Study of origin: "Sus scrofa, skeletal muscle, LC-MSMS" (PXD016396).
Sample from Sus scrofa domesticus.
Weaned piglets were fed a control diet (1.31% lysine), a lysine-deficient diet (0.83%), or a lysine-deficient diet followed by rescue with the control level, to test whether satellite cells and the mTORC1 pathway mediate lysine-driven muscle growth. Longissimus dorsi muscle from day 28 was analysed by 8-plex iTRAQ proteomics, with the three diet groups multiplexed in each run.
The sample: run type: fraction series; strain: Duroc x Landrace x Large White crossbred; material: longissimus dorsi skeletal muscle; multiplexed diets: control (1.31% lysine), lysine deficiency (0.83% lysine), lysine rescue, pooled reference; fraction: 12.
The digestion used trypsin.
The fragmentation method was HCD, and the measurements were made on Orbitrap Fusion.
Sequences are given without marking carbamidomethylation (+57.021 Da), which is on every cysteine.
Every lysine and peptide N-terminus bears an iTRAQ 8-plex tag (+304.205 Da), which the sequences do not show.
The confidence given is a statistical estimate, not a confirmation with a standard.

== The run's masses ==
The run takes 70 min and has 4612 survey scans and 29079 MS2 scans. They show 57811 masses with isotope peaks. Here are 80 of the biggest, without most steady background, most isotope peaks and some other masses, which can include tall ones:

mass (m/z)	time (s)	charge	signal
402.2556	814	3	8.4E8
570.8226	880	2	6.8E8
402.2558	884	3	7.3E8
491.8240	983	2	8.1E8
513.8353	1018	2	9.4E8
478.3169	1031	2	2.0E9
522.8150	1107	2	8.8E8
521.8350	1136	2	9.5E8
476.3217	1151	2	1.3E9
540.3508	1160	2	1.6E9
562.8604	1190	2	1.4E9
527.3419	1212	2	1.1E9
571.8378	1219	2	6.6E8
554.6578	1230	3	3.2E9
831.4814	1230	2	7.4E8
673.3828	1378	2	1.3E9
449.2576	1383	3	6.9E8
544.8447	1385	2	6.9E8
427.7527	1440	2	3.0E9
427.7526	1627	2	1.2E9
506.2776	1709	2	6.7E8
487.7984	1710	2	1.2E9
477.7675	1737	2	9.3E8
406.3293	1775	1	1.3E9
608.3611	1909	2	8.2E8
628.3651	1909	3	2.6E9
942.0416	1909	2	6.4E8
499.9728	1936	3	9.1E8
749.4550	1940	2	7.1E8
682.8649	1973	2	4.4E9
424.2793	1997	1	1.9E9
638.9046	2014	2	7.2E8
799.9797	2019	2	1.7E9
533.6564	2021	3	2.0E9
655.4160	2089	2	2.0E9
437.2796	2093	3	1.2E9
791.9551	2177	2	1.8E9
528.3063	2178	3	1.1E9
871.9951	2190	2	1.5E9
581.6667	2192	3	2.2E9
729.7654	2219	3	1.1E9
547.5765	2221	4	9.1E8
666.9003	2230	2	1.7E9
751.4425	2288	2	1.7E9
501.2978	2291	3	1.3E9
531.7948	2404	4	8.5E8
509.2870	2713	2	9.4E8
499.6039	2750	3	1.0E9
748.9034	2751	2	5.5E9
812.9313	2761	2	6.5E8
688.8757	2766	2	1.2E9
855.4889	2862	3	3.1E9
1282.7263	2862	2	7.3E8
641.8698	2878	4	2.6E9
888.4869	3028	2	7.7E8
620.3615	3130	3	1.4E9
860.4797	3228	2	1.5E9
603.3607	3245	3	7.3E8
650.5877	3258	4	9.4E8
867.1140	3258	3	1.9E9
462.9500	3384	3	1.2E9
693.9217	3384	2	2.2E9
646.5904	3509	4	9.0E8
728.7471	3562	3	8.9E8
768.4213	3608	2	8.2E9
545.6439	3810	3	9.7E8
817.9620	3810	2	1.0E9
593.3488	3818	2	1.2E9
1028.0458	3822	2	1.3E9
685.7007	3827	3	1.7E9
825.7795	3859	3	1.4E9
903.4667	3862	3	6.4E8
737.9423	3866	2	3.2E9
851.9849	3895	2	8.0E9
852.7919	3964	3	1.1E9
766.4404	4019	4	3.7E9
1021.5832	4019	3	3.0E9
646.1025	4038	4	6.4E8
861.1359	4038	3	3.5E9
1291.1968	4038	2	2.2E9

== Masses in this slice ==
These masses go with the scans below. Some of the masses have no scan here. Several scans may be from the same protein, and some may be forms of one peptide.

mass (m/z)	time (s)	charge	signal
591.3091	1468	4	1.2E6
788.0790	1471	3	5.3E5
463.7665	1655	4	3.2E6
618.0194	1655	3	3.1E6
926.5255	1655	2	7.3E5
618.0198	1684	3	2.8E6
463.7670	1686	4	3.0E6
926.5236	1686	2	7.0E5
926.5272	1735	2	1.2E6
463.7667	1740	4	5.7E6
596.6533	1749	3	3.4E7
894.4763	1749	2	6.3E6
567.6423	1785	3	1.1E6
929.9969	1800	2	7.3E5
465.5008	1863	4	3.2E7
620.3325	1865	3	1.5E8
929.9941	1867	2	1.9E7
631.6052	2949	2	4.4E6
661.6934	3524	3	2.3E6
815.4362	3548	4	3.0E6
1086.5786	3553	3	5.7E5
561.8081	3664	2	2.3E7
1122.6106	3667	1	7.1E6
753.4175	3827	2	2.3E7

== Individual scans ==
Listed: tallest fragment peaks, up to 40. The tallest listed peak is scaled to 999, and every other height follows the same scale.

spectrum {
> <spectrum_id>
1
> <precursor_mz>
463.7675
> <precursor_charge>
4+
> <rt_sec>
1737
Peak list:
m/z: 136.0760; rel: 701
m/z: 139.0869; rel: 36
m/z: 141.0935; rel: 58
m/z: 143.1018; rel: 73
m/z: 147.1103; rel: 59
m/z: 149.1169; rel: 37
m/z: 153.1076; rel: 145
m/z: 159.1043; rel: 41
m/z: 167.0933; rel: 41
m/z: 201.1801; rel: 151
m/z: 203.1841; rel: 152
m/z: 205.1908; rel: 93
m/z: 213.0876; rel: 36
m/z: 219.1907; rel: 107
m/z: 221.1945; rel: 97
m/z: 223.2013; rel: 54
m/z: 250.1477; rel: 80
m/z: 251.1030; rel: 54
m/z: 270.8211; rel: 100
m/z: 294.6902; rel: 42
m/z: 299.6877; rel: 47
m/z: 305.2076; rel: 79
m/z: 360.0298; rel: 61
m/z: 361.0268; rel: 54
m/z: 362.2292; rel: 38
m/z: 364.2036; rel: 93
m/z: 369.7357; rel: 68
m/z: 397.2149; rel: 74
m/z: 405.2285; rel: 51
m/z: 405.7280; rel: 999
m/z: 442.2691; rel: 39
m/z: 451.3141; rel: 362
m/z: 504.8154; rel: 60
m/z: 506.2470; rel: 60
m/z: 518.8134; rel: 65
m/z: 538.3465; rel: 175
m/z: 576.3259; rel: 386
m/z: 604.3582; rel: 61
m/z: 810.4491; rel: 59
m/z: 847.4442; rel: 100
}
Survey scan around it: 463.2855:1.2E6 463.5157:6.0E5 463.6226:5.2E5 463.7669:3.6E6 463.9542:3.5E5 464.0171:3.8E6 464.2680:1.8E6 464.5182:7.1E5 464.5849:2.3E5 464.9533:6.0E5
Labelled peaks: b4^2+ 405.7280; imm(Y) 136.0760; b7^2+ 576.3259; y1 451.3141; y2 538.3465; b4^3+ 270.8211; b4-NH3^2+ 397.2149; b6^2+ 518.8134; b4 810.4491; internal YS 251.1030; b2^2+ 299.6877; b1 442.2691; internal PD 213.0876
Suggested sequence: HRPDLIDYSK
Confidence: 99%
Protein: F-actin cross-linking protein (ACTN2, F1RHL9)

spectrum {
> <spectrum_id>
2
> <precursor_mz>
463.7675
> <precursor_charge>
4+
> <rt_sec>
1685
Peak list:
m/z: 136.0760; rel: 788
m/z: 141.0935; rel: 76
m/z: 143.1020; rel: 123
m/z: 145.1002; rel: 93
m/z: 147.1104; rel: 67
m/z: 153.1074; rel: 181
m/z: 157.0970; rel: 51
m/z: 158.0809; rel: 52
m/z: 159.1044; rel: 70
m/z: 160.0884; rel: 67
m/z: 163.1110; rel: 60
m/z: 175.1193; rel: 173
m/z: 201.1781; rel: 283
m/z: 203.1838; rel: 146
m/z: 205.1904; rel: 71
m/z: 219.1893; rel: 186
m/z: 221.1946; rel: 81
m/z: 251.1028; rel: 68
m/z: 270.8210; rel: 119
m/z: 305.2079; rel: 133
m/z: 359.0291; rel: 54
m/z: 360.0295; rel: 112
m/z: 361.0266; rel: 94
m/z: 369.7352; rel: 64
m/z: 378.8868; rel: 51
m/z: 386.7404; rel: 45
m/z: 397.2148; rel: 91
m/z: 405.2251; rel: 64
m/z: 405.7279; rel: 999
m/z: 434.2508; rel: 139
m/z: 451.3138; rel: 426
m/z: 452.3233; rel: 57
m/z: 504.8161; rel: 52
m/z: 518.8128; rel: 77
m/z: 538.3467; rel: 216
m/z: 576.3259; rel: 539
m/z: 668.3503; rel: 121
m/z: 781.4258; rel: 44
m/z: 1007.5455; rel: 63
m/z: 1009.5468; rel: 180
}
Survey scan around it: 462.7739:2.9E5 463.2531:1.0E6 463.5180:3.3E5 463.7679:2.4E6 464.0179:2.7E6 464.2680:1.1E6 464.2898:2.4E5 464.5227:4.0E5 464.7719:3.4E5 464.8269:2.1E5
Same precursor as scan 1. Shared peaks include scan 1's b4^2+, b4^3+, b6^2+, b7^2+, y1 and y2.
Labelled peaks: b4^2+ 405.7279; imm(Y) 136.0760; b7^2+ 576.3259; y1 451.3138; y2 538.3467; b4^3+ 270.8210; b4-NH3^2+ 397.2148; b6^2+ 518.8128; internal YS 251.1028
Suggested sequence: HRPDLIDYSK
Confidence: 99%
Protein: F-actin cross-linking protein (ACTN2, F1RHL9)

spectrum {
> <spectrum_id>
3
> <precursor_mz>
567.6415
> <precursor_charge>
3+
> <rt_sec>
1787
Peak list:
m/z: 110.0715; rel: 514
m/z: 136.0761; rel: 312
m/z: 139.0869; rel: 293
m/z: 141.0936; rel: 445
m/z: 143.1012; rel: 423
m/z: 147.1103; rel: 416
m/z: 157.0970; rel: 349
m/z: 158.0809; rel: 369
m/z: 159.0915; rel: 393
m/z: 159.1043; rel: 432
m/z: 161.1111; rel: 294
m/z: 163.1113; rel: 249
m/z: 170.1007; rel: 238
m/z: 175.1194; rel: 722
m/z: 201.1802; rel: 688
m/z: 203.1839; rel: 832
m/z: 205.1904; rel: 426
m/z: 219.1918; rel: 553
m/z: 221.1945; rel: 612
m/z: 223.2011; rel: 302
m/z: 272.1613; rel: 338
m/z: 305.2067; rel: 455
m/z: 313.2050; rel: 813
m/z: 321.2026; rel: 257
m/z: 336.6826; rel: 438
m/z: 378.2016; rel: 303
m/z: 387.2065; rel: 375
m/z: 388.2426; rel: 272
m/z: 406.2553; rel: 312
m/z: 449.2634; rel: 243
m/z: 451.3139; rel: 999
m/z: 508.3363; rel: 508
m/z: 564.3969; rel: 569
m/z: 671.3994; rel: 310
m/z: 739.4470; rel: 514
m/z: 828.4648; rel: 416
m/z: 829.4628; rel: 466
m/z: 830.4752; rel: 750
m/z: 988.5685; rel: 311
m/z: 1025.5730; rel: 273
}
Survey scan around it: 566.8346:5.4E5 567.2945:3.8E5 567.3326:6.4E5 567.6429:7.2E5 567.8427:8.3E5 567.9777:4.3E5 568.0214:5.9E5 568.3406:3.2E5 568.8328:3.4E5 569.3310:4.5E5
Labelled peaks: y1 451.3139; imm(H) 110.0715; y2 508.3363; b3^2+ 336.6826; imm(W) 159.0915; b4^2+ 387.2065; b2^2+ 272.1613; imm(Y) 136.0761; b1 406.2553; y3 671.3994; b4-H2O^2+ 378.2016
Suggested sequence: THETWAYGK
Confidence: 99%
Protein: F-actin cross-linking protein (ACTN2, F1RHL9)

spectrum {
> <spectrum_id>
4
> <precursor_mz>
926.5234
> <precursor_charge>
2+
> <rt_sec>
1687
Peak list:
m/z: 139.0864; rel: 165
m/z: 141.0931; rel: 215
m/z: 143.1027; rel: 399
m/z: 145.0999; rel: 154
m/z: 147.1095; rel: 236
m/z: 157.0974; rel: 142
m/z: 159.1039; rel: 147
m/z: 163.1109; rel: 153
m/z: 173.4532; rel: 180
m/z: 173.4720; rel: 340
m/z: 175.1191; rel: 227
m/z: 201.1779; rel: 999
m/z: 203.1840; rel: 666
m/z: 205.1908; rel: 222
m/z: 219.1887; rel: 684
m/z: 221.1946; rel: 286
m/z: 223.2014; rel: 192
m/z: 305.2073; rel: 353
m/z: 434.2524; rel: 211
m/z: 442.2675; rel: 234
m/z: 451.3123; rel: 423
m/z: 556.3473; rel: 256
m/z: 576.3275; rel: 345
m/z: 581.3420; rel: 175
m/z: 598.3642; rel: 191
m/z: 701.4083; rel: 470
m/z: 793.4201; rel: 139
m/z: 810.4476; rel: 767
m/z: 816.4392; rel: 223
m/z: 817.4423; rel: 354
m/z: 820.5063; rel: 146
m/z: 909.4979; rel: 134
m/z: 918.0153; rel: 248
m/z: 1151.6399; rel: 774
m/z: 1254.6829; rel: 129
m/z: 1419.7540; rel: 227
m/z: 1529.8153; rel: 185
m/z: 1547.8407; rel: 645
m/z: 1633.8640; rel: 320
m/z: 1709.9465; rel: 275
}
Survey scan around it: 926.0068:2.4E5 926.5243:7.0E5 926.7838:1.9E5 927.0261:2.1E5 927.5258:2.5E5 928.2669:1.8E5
Same neutral mass as scan 1, in a different charge state. The peaks in common include scan 1's b1, b4, b7^2+ and y1.
Labelled peaks: b7 1151.6399; b4 810.4476; y3 701.4083; y1 451.3123; b7^2+ 576.3275; precursor-NH3^2+ 918.0153; b1 442.2675; y4 816.4392; b2 598.3642; b2-NH3 581.3420; b4-NH3 793.4201; y8 1254.6829
Suggested sequence: HRPDLIDYSK
Confidence: 99%
Protein: F-actin cross-linking protein (ACTN2, F1RHL9)

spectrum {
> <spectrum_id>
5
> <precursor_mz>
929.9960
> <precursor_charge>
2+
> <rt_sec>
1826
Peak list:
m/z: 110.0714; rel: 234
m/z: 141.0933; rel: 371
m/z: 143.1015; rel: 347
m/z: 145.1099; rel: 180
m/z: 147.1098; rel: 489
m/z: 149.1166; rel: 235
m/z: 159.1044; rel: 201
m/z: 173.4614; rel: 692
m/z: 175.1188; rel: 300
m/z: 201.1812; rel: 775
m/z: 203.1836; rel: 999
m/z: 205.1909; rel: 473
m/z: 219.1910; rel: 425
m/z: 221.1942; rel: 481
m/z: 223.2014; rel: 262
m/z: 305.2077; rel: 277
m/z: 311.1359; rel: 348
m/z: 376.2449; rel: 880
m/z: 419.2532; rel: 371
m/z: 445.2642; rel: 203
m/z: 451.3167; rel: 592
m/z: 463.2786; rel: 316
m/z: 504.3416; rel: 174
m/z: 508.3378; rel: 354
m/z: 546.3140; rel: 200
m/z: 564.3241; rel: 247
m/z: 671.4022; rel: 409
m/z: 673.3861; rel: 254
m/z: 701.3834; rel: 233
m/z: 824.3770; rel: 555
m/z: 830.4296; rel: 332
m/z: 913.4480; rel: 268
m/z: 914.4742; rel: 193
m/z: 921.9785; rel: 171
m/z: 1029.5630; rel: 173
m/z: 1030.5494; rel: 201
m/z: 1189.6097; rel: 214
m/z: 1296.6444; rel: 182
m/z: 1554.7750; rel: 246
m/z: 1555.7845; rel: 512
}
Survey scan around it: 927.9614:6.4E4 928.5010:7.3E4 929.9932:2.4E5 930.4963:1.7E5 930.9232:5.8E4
Relative to scan 3, this peptide measures about 158.07 Da heavier. The peaks in common include that scan's y1, y2 and y3. Moved by the same mass: that scan's b1 to 564.3241 (b3 here).
Labelled peaks: b1 376.2449; y1 451.3167; y3 671.4022; y2 508.3378; b5 830.4296; b2 463.2786; a4 673.3861; b3 564.3241; imm(H) 110.0714; b4 701.3834; b2-H2O 445.2642; b3-H2O 546.3140; y6 1029.5630
Suggested sequence: ASTHETWAYGK
Confidence: 99%
Protein: F-actin cross-linking protein (ACTN2, F1RHL9)

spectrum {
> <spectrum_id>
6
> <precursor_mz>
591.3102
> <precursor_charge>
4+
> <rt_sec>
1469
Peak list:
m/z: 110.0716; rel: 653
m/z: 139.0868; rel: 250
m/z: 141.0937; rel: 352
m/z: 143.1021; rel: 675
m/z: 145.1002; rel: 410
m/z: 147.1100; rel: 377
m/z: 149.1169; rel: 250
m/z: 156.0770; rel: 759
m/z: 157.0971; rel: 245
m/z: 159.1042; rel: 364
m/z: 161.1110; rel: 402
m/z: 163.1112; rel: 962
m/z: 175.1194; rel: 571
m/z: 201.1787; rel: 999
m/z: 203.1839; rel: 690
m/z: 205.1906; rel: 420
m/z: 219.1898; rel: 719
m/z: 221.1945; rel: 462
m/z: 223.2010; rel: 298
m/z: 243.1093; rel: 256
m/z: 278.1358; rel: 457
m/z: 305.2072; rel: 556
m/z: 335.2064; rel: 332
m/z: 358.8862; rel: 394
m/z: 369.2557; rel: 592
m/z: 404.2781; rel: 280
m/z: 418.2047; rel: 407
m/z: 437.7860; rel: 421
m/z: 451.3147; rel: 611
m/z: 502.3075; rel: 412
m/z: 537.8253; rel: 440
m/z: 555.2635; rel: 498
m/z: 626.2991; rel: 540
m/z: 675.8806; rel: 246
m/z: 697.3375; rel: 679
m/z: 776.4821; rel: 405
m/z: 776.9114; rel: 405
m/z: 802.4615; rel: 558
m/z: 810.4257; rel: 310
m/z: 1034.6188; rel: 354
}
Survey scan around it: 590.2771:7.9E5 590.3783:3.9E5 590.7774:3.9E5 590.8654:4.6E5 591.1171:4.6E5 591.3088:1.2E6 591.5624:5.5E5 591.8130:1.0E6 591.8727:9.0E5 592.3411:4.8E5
Labelled peaks: y6 697.3375; imm(H) 110.0716; b1^2+ 369.2557; y1 175.1194; y5 626.2991; y4 555.2635; y4^2+ 278.1358; b4^2+ 537.8253; b2^2+ 437.7860; b3^2+ 502.3075; y3 418.2047; b8^2+ 776.9114; b4^3+ 358.8862; b3^3+ 335.2064; y7 810.4257; b6^2+ 675.8806
Suggested sequence: KHEAFESDLAAHQDR
Confidence: 99%
Protein: F-actin cross-linking protein (ACTN2, F1RHL9)

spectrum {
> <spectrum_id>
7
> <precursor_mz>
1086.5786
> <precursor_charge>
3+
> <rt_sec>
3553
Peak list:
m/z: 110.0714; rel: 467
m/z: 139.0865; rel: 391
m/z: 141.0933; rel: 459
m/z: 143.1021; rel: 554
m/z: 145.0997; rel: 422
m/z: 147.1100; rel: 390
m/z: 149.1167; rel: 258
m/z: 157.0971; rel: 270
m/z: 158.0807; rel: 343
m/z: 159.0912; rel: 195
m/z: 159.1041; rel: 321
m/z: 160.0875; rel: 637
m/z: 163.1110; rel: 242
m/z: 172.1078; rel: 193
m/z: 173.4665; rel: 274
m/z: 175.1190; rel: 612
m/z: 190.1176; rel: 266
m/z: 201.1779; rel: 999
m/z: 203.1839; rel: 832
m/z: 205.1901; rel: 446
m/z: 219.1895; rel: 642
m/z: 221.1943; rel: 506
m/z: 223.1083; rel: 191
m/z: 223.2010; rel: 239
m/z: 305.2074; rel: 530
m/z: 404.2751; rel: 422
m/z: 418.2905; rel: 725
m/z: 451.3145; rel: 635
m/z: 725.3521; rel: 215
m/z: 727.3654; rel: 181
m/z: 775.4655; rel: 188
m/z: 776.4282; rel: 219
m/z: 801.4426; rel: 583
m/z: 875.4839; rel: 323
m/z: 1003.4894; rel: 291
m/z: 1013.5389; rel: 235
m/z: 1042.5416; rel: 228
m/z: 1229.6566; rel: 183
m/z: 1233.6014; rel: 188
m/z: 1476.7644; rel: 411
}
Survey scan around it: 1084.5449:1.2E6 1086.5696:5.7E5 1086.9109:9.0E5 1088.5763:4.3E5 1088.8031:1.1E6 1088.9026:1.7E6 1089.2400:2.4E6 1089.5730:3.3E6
Labelled peaks: b1 418.2905; y1 175.1190; y7 801.4426; y9 1003.4894; imm(W) 159.0912; y11 1233.6014; b4 775.4655
Suggested sequence: ISNRPAFMPSEGKMVSDIAGAWQR picked at isotope +1
Confidence: 85%
Protein: F-actin cross-linking protein (ACTN2, F1RHL9)

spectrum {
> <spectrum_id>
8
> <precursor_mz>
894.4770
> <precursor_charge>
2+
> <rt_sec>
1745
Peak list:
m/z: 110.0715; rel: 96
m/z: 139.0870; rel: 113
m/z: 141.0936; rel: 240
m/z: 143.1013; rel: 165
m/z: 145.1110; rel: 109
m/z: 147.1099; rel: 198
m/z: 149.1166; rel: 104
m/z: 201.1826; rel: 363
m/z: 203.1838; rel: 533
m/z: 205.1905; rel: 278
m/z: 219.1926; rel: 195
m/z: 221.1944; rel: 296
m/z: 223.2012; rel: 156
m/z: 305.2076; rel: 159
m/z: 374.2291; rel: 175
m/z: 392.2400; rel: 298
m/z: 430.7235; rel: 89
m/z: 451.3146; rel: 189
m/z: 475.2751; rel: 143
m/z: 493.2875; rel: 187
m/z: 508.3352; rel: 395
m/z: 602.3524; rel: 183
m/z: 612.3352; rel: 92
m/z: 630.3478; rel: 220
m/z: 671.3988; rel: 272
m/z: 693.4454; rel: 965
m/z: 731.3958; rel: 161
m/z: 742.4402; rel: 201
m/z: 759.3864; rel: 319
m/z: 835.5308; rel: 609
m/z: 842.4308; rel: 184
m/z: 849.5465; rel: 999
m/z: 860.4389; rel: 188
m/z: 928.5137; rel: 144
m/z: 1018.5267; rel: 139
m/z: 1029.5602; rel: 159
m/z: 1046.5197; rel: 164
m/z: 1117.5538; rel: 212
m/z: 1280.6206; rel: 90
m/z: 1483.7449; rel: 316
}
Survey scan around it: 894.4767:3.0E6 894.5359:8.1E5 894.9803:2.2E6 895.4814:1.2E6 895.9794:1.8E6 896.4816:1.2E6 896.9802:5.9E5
Relative to scan 5, this peptide measures about 71.04 Da lighter. Recurring here: that scan's y1, y2, y3 and y6. Moved by the same mass: that scan's b2 to 392.2400 (b1 here), b3 to 493.2875 (b2 here), b4 to 630.3478 (b3 here), b5 to 759.3864 (b4 here).
Labelled peaks: y2 508.3352; b4 759.3864; b1 392.2400; y3 671.3988; b3 630.3478; b7 1117.5538; y4 742.4402; y1 451.3146; b5 860.4389; b2 493.2875; b5-H2O 842.4308; a3 602.3524; b6 1046.5197; a4 731.3958; y6 1029.5602; y5 928.5137; b2-H2O 475.2751; a6 1018.5267; imm(H) 110.0715; b3-H2O 612.3352; b8 1280.6206; b5^2+ 430.7235
Suggested sequence: STHETWAYGK
Confidence: 99%
Protein: F-actin cross-linking protein (ACTN2, F1RHL9)

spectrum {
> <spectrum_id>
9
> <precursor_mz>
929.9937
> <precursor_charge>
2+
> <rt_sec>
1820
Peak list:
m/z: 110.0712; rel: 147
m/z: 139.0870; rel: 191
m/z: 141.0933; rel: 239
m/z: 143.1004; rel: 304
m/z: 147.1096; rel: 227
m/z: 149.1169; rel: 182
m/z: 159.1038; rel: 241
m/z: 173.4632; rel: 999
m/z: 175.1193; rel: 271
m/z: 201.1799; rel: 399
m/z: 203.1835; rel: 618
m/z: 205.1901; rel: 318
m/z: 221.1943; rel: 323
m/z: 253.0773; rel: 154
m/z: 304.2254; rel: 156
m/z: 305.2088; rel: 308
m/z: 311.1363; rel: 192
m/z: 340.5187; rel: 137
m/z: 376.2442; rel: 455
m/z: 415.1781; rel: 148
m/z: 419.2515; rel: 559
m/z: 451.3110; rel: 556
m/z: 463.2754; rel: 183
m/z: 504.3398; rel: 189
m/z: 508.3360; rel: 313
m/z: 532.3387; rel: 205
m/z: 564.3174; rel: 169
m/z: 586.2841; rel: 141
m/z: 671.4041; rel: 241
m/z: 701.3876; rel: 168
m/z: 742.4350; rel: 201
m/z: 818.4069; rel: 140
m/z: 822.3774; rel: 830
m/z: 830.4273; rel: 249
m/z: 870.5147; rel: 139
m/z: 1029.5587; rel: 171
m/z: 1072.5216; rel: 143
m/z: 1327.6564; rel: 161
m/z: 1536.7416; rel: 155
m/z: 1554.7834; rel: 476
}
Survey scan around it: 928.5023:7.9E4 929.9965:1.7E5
Same precursor as scan 5 and at about the same time. Shared peaks include scan 5's b2, b3, b4, b5, y1, y2, y3 and y6.
Labelled peaks: y1 451.3110; b1 376.2442; y2 508.3360; whole tag 305.2088; b5 830.4273; y3 671.4041; y4 742.4350; b2 463.2754; y6 1029.5587; b3 564.3174; b4 701.3876; imm(H) 110.0712
Suggested sequence: ASTHETWAYGK
Confidence: 99%
Protein: F-actin cross-linking protein (ACTN2, F1RHL9)

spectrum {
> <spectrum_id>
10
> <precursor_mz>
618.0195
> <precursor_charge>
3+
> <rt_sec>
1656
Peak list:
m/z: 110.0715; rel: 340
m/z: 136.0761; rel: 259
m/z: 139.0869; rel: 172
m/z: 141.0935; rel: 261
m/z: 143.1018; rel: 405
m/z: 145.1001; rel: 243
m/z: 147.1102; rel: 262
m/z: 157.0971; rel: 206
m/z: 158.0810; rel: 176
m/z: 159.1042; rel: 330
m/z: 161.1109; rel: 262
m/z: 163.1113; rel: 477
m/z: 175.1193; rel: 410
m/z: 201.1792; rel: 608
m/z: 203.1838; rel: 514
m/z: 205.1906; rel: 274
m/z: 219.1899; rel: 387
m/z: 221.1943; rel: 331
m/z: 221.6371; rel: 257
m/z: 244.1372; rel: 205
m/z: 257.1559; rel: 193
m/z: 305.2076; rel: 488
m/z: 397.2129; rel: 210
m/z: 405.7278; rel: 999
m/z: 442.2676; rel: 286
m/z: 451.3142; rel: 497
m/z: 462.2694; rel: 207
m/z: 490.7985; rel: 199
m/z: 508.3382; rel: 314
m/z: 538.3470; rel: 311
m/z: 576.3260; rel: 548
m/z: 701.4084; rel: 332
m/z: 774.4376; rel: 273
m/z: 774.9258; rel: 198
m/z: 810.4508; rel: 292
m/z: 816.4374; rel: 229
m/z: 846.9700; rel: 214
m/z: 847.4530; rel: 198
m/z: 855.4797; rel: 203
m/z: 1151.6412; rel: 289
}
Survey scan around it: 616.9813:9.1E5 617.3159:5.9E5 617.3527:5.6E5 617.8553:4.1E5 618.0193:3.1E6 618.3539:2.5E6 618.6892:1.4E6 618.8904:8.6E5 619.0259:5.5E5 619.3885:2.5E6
The same neutral mass as scan 1, at another charge. Recurring here: scan 1's b1, b4, b4^2+, b7^2+, y1 and y2.
Labelled peaks: b4^2+ 405.7278; b7^2+ 576.3260; y1 451.3142; imm(H) 110.0715; y3 701.4084; y2 538.3470; b4 810.4508; b7 1151.6412; b1 442.2676; imm(Y) 136.0761; b1^2+ 221.6371; y4 816.4374; b4-NH3^2+ 397.2129; b5^2+ 462.2694
Suggested sequence: HRPDLIDYSK
Confidence: 99%
Protein: F-actin cross-linking protein (ACTN2, F1RHL9)

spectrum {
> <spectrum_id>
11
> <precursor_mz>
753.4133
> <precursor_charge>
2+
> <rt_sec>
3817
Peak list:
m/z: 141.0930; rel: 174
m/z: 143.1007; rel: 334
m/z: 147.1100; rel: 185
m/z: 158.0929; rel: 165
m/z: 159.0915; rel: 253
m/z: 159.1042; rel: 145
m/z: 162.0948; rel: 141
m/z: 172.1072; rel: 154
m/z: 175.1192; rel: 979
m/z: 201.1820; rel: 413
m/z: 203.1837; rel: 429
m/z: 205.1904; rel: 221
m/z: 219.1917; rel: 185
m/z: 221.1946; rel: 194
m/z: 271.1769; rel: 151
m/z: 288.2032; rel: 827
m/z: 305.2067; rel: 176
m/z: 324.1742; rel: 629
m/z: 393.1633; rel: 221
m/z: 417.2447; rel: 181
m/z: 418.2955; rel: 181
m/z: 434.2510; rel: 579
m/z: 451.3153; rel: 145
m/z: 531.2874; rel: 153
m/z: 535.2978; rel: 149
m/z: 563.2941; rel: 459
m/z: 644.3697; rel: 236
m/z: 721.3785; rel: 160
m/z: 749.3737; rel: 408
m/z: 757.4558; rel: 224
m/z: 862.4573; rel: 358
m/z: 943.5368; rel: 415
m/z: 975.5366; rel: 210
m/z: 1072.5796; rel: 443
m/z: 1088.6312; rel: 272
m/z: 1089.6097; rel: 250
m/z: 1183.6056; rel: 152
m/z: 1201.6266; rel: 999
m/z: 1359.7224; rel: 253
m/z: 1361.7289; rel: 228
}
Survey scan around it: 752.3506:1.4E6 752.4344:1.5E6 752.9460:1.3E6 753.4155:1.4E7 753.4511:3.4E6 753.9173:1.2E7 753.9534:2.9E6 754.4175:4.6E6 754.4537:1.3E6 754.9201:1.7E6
Labelled peaks: y1 175.1192; y2 288.2032; b1 434.2510; b2 563.2941; y8 1072.5796; y7 943.5368; b3 749.3737; b4 862.4573; imm(W) 159.0915; y5 644.3697; y6 757.4558; b5 975.5366; y3 417.2447; y1-NH3 158.0929; a3 721.3785; y4 531.2874; y2-NH3 271.1769; a2 535.2978
Suggested sequence: EEWLLNEIR
Confidence: 99%
Protein: F-actin cross-linking protein (ACTN2, F1RHL9)

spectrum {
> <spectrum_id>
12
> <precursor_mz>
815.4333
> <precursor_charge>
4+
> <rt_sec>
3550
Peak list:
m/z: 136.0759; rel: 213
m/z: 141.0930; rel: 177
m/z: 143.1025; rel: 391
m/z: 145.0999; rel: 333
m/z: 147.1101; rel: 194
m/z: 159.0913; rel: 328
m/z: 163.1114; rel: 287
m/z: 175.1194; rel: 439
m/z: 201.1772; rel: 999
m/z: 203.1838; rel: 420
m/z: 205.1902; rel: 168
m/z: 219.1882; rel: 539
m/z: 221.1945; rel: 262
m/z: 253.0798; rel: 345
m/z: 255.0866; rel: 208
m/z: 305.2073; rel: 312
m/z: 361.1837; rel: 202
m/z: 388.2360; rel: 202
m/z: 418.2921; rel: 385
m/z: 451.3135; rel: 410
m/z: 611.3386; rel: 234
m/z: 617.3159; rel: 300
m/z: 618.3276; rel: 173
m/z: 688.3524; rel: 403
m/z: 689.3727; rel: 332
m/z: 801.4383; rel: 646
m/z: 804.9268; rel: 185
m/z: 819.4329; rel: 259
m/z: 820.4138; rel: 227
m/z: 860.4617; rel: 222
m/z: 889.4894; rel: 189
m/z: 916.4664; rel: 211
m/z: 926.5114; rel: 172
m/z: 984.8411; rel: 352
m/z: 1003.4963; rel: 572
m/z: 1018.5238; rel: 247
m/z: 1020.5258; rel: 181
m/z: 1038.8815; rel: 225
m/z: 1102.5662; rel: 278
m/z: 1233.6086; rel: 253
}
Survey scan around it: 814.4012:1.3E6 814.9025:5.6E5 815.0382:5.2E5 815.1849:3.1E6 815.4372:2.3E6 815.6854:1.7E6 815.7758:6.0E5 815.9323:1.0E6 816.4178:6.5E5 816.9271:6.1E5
Labelled peaks: y7 801.4383; y9 1003.4963; y1 175.1194; y6 688.3524; b1 418.2921; imm(W) 159.0913; y5 617.3159; y10 1102.5662; b17^3+ 819.4329; y11 1233.6086; y16^2+ 1018.5238; b8^2+ 611.3386; y8 916.4664; b4^2+ 388.2360
Suggested sequence: ISNRPAFMPSEGKMVSDIAGAWQR picked at isotope +2
Confidence: 90%
Protein: F-actin cross-linking protein (ACTN2, F1RHL9)

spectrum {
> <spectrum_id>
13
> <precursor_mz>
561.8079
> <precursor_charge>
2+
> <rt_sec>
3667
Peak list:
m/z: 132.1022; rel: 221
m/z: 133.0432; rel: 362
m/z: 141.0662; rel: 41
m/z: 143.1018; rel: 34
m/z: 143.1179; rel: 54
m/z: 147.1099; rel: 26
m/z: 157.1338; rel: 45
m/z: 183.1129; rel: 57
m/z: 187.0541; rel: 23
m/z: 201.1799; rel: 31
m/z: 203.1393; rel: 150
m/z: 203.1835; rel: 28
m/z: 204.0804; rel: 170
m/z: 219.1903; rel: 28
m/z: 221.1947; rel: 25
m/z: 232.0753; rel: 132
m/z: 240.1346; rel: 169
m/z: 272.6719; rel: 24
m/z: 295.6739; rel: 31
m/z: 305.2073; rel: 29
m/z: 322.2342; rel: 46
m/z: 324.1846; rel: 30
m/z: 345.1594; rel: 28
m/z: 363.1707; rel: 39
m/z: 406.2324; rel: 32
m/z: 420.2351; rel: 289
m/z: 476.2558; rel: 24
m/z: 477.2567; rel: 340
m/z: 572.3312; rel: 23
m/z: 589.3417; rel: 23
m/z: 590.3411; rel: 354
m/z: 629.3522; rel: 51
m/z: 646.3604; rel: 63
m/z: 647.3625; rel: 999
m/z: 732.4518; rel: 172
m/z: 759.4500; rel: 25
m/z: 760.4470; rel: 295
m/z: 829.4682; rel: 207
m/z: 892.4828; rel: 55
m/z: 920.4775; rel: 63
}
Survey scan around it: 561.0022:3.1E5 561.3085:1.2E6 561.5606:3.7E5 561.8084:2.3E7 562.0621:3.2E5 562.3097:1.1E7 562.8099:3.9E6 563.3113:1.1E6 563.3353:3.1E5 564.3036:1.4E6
Labelled peaks: b4 647.3625; imm(C(cam)) 133.0432; b3 590.3411; b2 477.2567; b5 760.4470; b1 420.2351; y1 132.1022; a5 732.4518; internal CA-CO 204.0804; y2 203.1393; internal CA 232.0753; y6 646.3604; b6 920.4775; a6 892.4828; b4-H2O 629.3522; y3 363.1707; y3-H2O 345.1594; y4 476.2558; b3-H2O 572.3312
Suggested sequence: DGLGLCAL
Confidence: 99%
Protein: F-actin cross-linking protein (ACTN2, F1RHL9)

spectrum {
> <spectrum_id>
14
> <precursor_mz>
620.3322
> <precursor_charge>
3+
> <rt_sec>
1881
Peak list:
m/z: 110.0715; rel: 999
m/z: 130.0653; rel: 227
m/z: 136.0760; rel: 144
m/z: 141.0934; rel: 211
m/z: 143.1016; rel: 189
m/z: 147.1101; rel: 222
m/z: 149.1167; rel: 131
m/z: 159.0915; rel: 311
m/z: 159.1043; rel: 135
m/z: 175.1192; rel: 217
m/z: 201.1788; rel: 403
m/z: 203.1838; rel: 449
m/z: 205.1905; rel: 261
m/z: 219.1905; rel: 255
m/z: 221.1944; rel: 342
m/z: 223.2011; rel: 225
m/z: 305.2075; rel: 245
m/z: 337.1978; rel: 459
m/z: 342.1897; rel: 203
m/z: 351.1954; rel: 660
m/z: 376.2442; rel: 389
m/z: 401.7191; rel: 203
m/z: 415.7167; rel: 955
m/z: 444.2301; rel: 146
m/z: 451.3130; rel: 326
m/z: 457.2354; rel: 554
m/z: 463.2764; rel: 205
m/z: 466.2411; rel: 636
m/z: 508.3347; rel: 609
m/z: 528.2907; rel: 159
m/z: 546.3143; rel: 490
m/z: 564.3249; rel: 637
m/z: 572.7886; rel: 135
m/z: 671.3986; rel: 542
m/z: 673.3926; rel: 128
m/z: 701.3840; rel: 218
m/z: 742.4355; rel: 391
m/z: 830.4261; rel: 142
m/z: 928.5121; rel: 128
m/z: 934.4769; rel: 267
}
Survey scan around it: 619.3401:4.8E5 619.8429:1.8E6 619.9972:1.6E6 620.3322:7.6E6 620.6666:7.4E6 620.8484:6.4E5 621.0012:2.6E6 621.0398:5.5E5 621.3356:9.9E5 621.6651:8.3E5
The same neutral mass as scan 9, in a different charge state. Recurring here: that scan's b2, b3, b4, b5, y1, y2, y3 and y4.
Labelled peaks: imm(H) 110.0715; b5^2+ 415.7167; b4^2+ 351.1954; b3 564.3249; b6^2+ 466.2411; y2 508.3347; b6-H2O^2+ 457.2354; y3 671.3986; b3-H2O 546.3143; y4 742.4355; b1 376.2442; y1 451.3130; imm(W) 159.0915; b4 701.3840; b2 463.2764; b4-H2O^2+ 342.1897; imm(Y) 136.0760; b5 830.4261; a4 673.3926; y5 928.5121
Suggested sequence: ASTHETWAYGK
Confidence: 99%
Protein: F-actin cross-linking protein (ACTN2, F1RHL9)

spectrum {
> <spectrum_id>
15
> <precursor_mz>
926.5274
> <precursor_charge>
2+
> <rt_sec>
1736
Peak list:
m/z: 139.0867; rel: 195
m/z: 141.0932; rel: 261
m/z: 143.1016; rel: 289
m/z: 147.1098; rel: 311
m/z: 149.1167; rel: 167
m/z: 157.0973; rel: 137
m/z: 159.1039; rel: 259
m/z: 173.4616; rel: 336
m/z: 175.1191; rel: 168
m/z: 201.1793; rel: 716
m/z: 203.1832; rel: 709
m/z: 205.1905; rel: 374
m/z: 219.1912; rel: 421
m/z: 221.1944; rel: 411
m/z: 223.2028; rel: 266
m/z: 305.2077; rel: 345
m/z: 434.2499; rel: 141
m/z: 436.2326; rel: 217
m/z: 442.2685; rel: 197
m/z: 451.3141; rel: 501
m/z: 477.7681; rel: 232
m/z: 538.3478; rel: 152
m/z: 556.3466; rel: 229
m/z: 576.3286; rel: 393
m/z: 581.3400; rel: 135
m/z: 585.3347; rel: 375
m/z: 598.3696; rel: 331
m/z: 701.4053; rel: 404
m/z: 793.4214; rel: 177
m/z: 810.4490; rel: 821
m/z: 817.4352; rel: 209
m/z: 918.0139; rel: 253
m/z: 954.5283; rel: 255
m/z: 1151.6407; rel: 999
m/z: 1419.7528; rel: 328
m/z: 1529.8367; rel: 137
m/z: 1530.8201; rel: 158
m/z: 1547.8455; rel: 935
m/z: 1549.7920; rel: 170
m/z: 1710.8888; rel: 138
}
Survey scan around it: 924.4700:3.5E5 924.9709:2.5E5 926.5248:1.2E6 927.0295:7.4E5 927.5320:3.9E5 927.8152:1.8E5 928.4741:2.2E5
Same neutral mass as scan 1, in a different charge state and at about the same time. The peaks in common include scan 1's b1, b4, b7^2+, y1 and y2.
Labelled peaks: b7 1151.6407; b4 810.4490; y1 451.3141; y3 701.4053; b7^2+ 576.3286; b2 598.3696; precursor-NH3^2+ 918.0139; b1 442.2685; b4-NH3 793.4214; y2 538.3478; b2-NH3 581.3400
Suggested sequence: HRPDLIDYSK
Confidence: 99%
Protein: F-actin cross-linking protein (ACTN2, F1RHL9)

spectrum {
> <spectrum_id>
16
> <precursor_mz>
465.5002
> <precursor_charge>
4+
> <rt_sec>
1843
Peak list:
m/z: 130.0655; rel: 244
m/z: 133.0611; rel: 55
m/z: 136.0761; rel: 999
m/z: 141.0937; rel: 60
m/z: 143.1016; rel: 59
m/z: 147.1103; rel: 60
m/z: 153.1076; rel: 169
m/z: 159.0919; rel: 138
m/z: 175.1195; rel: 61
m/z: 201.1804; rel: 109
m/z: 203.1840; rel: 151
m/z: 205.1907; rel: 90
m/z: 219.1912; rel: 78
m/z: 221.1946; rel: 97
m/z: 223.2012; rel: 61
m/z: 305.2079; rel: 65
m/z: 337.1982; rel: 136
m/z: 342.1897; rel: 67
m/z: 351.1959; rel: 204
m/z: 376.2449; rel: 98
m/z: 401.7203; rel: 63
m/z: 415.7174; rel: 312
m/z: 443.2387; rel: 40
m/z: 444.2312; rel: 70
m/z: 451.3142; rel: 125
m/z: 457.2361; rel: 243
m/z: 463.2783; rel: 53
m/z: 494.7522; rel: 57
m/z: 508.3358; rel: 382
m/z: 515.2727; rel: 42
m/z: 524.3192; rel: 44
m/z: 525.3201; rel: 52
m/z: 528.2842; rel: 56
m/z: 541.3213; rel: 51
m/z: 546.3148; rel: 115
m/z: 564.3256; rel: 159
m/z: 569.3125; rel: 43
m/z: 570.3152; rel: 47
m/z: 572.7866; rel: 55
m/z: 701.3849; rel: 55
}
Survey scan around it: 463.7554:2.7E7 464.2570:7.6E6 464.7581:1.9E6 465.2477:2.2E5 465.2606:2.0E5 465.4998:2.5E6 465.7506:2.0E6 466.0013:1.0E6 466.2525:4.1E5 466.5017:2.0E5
Same neutral mass as scan 9, in a different charge state and at about the same time. Recurring here: that scan's b1, b2, b3, b4, y1 and y2.
Labelled peaks: imm(Y) 136.0761; y2 508.3358; b5^2+ 415.7174; b6-H2O^2+ 457.2361; b4^2+ 351.1959; b3 564.3256; imm(W) 159.0919; y1 451.3142; b3-H2O 546.3148; b1 376.2449; b4-H2O^2+ 342.1897; whole tag 305.2079; b4 701.3849; b2 463.2783
Suggested sequence: ASTHETWAYGK
Confidence: 99%
Protein: F-actin cross-linking protein (ACTN2, F1RHL9)

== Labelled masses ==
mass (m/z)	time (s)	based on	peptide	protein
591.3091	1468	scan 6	KHEAFESDLAAHQDR	ACTN2
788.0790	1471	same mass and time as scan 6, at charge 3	KHEAFESDLAAHQDR	ACTN2
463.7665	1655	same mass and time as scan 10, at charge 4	HRPDLIDYSK	ACTN2
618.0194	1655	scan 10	HRPDLIDYSK	ACTN2
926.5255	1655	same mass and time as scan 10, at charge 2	HRPDLIDYSK	ACTN2
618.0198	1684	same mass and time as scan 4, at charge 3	HRPDLIDYSK	ACTN2
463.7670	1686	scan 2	HRPDLIDYSK	ACTN2
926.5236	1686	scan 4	HRPDLIDYSK	ACTN2
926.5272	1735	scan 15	HRPDLIDYSK	ACTN2
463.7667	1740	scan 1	HRPDLIDYSK	ACTN2
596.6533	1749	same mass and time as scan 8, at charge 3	STHETWAYGK	ACTN2
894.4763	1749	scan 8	STHETWAYGK	ACTN2
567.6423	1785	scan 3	THETWAYGK	ACTN2
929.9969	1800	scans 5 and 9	ASTHETWAYGK	ACTN2
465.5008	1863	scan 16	ASTHETWAYGK	ACTN2
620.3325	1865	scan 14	ASTHETWAYGK	ACTN2
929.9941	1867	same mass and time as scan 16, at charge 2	ASTHETWAYGK	ACTN2
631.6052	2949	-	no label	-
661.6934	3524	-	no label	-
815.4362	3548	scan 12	ISNRPAFMPSEGKMVSDIAGAWQR picked at isotope +2	ACTN2
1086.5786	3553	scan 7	ISNRPAFMPSEGKMVSDIAGAWQR picked at isotope +1	ACTN2
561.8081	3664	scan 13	DGLGLCAL	ACTN2
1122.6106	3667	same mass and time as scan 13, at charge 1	DGLGLCAL	ACTN2
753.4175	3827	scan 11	EEWLLNEIR	ACTN2

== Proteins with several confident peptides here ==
- Scans 1, 2, 3, 4, 5, 6, 7, 8, 9, 10, 11, 12, 13, 14, 15 and 16: 8 peptides of F-actin cross-linking protein (ACTN2, F1RHL9). These scans cover residues 182-189, 193-202, 354-377, 386-394, 410-420 and 443-457 of its 894 residues.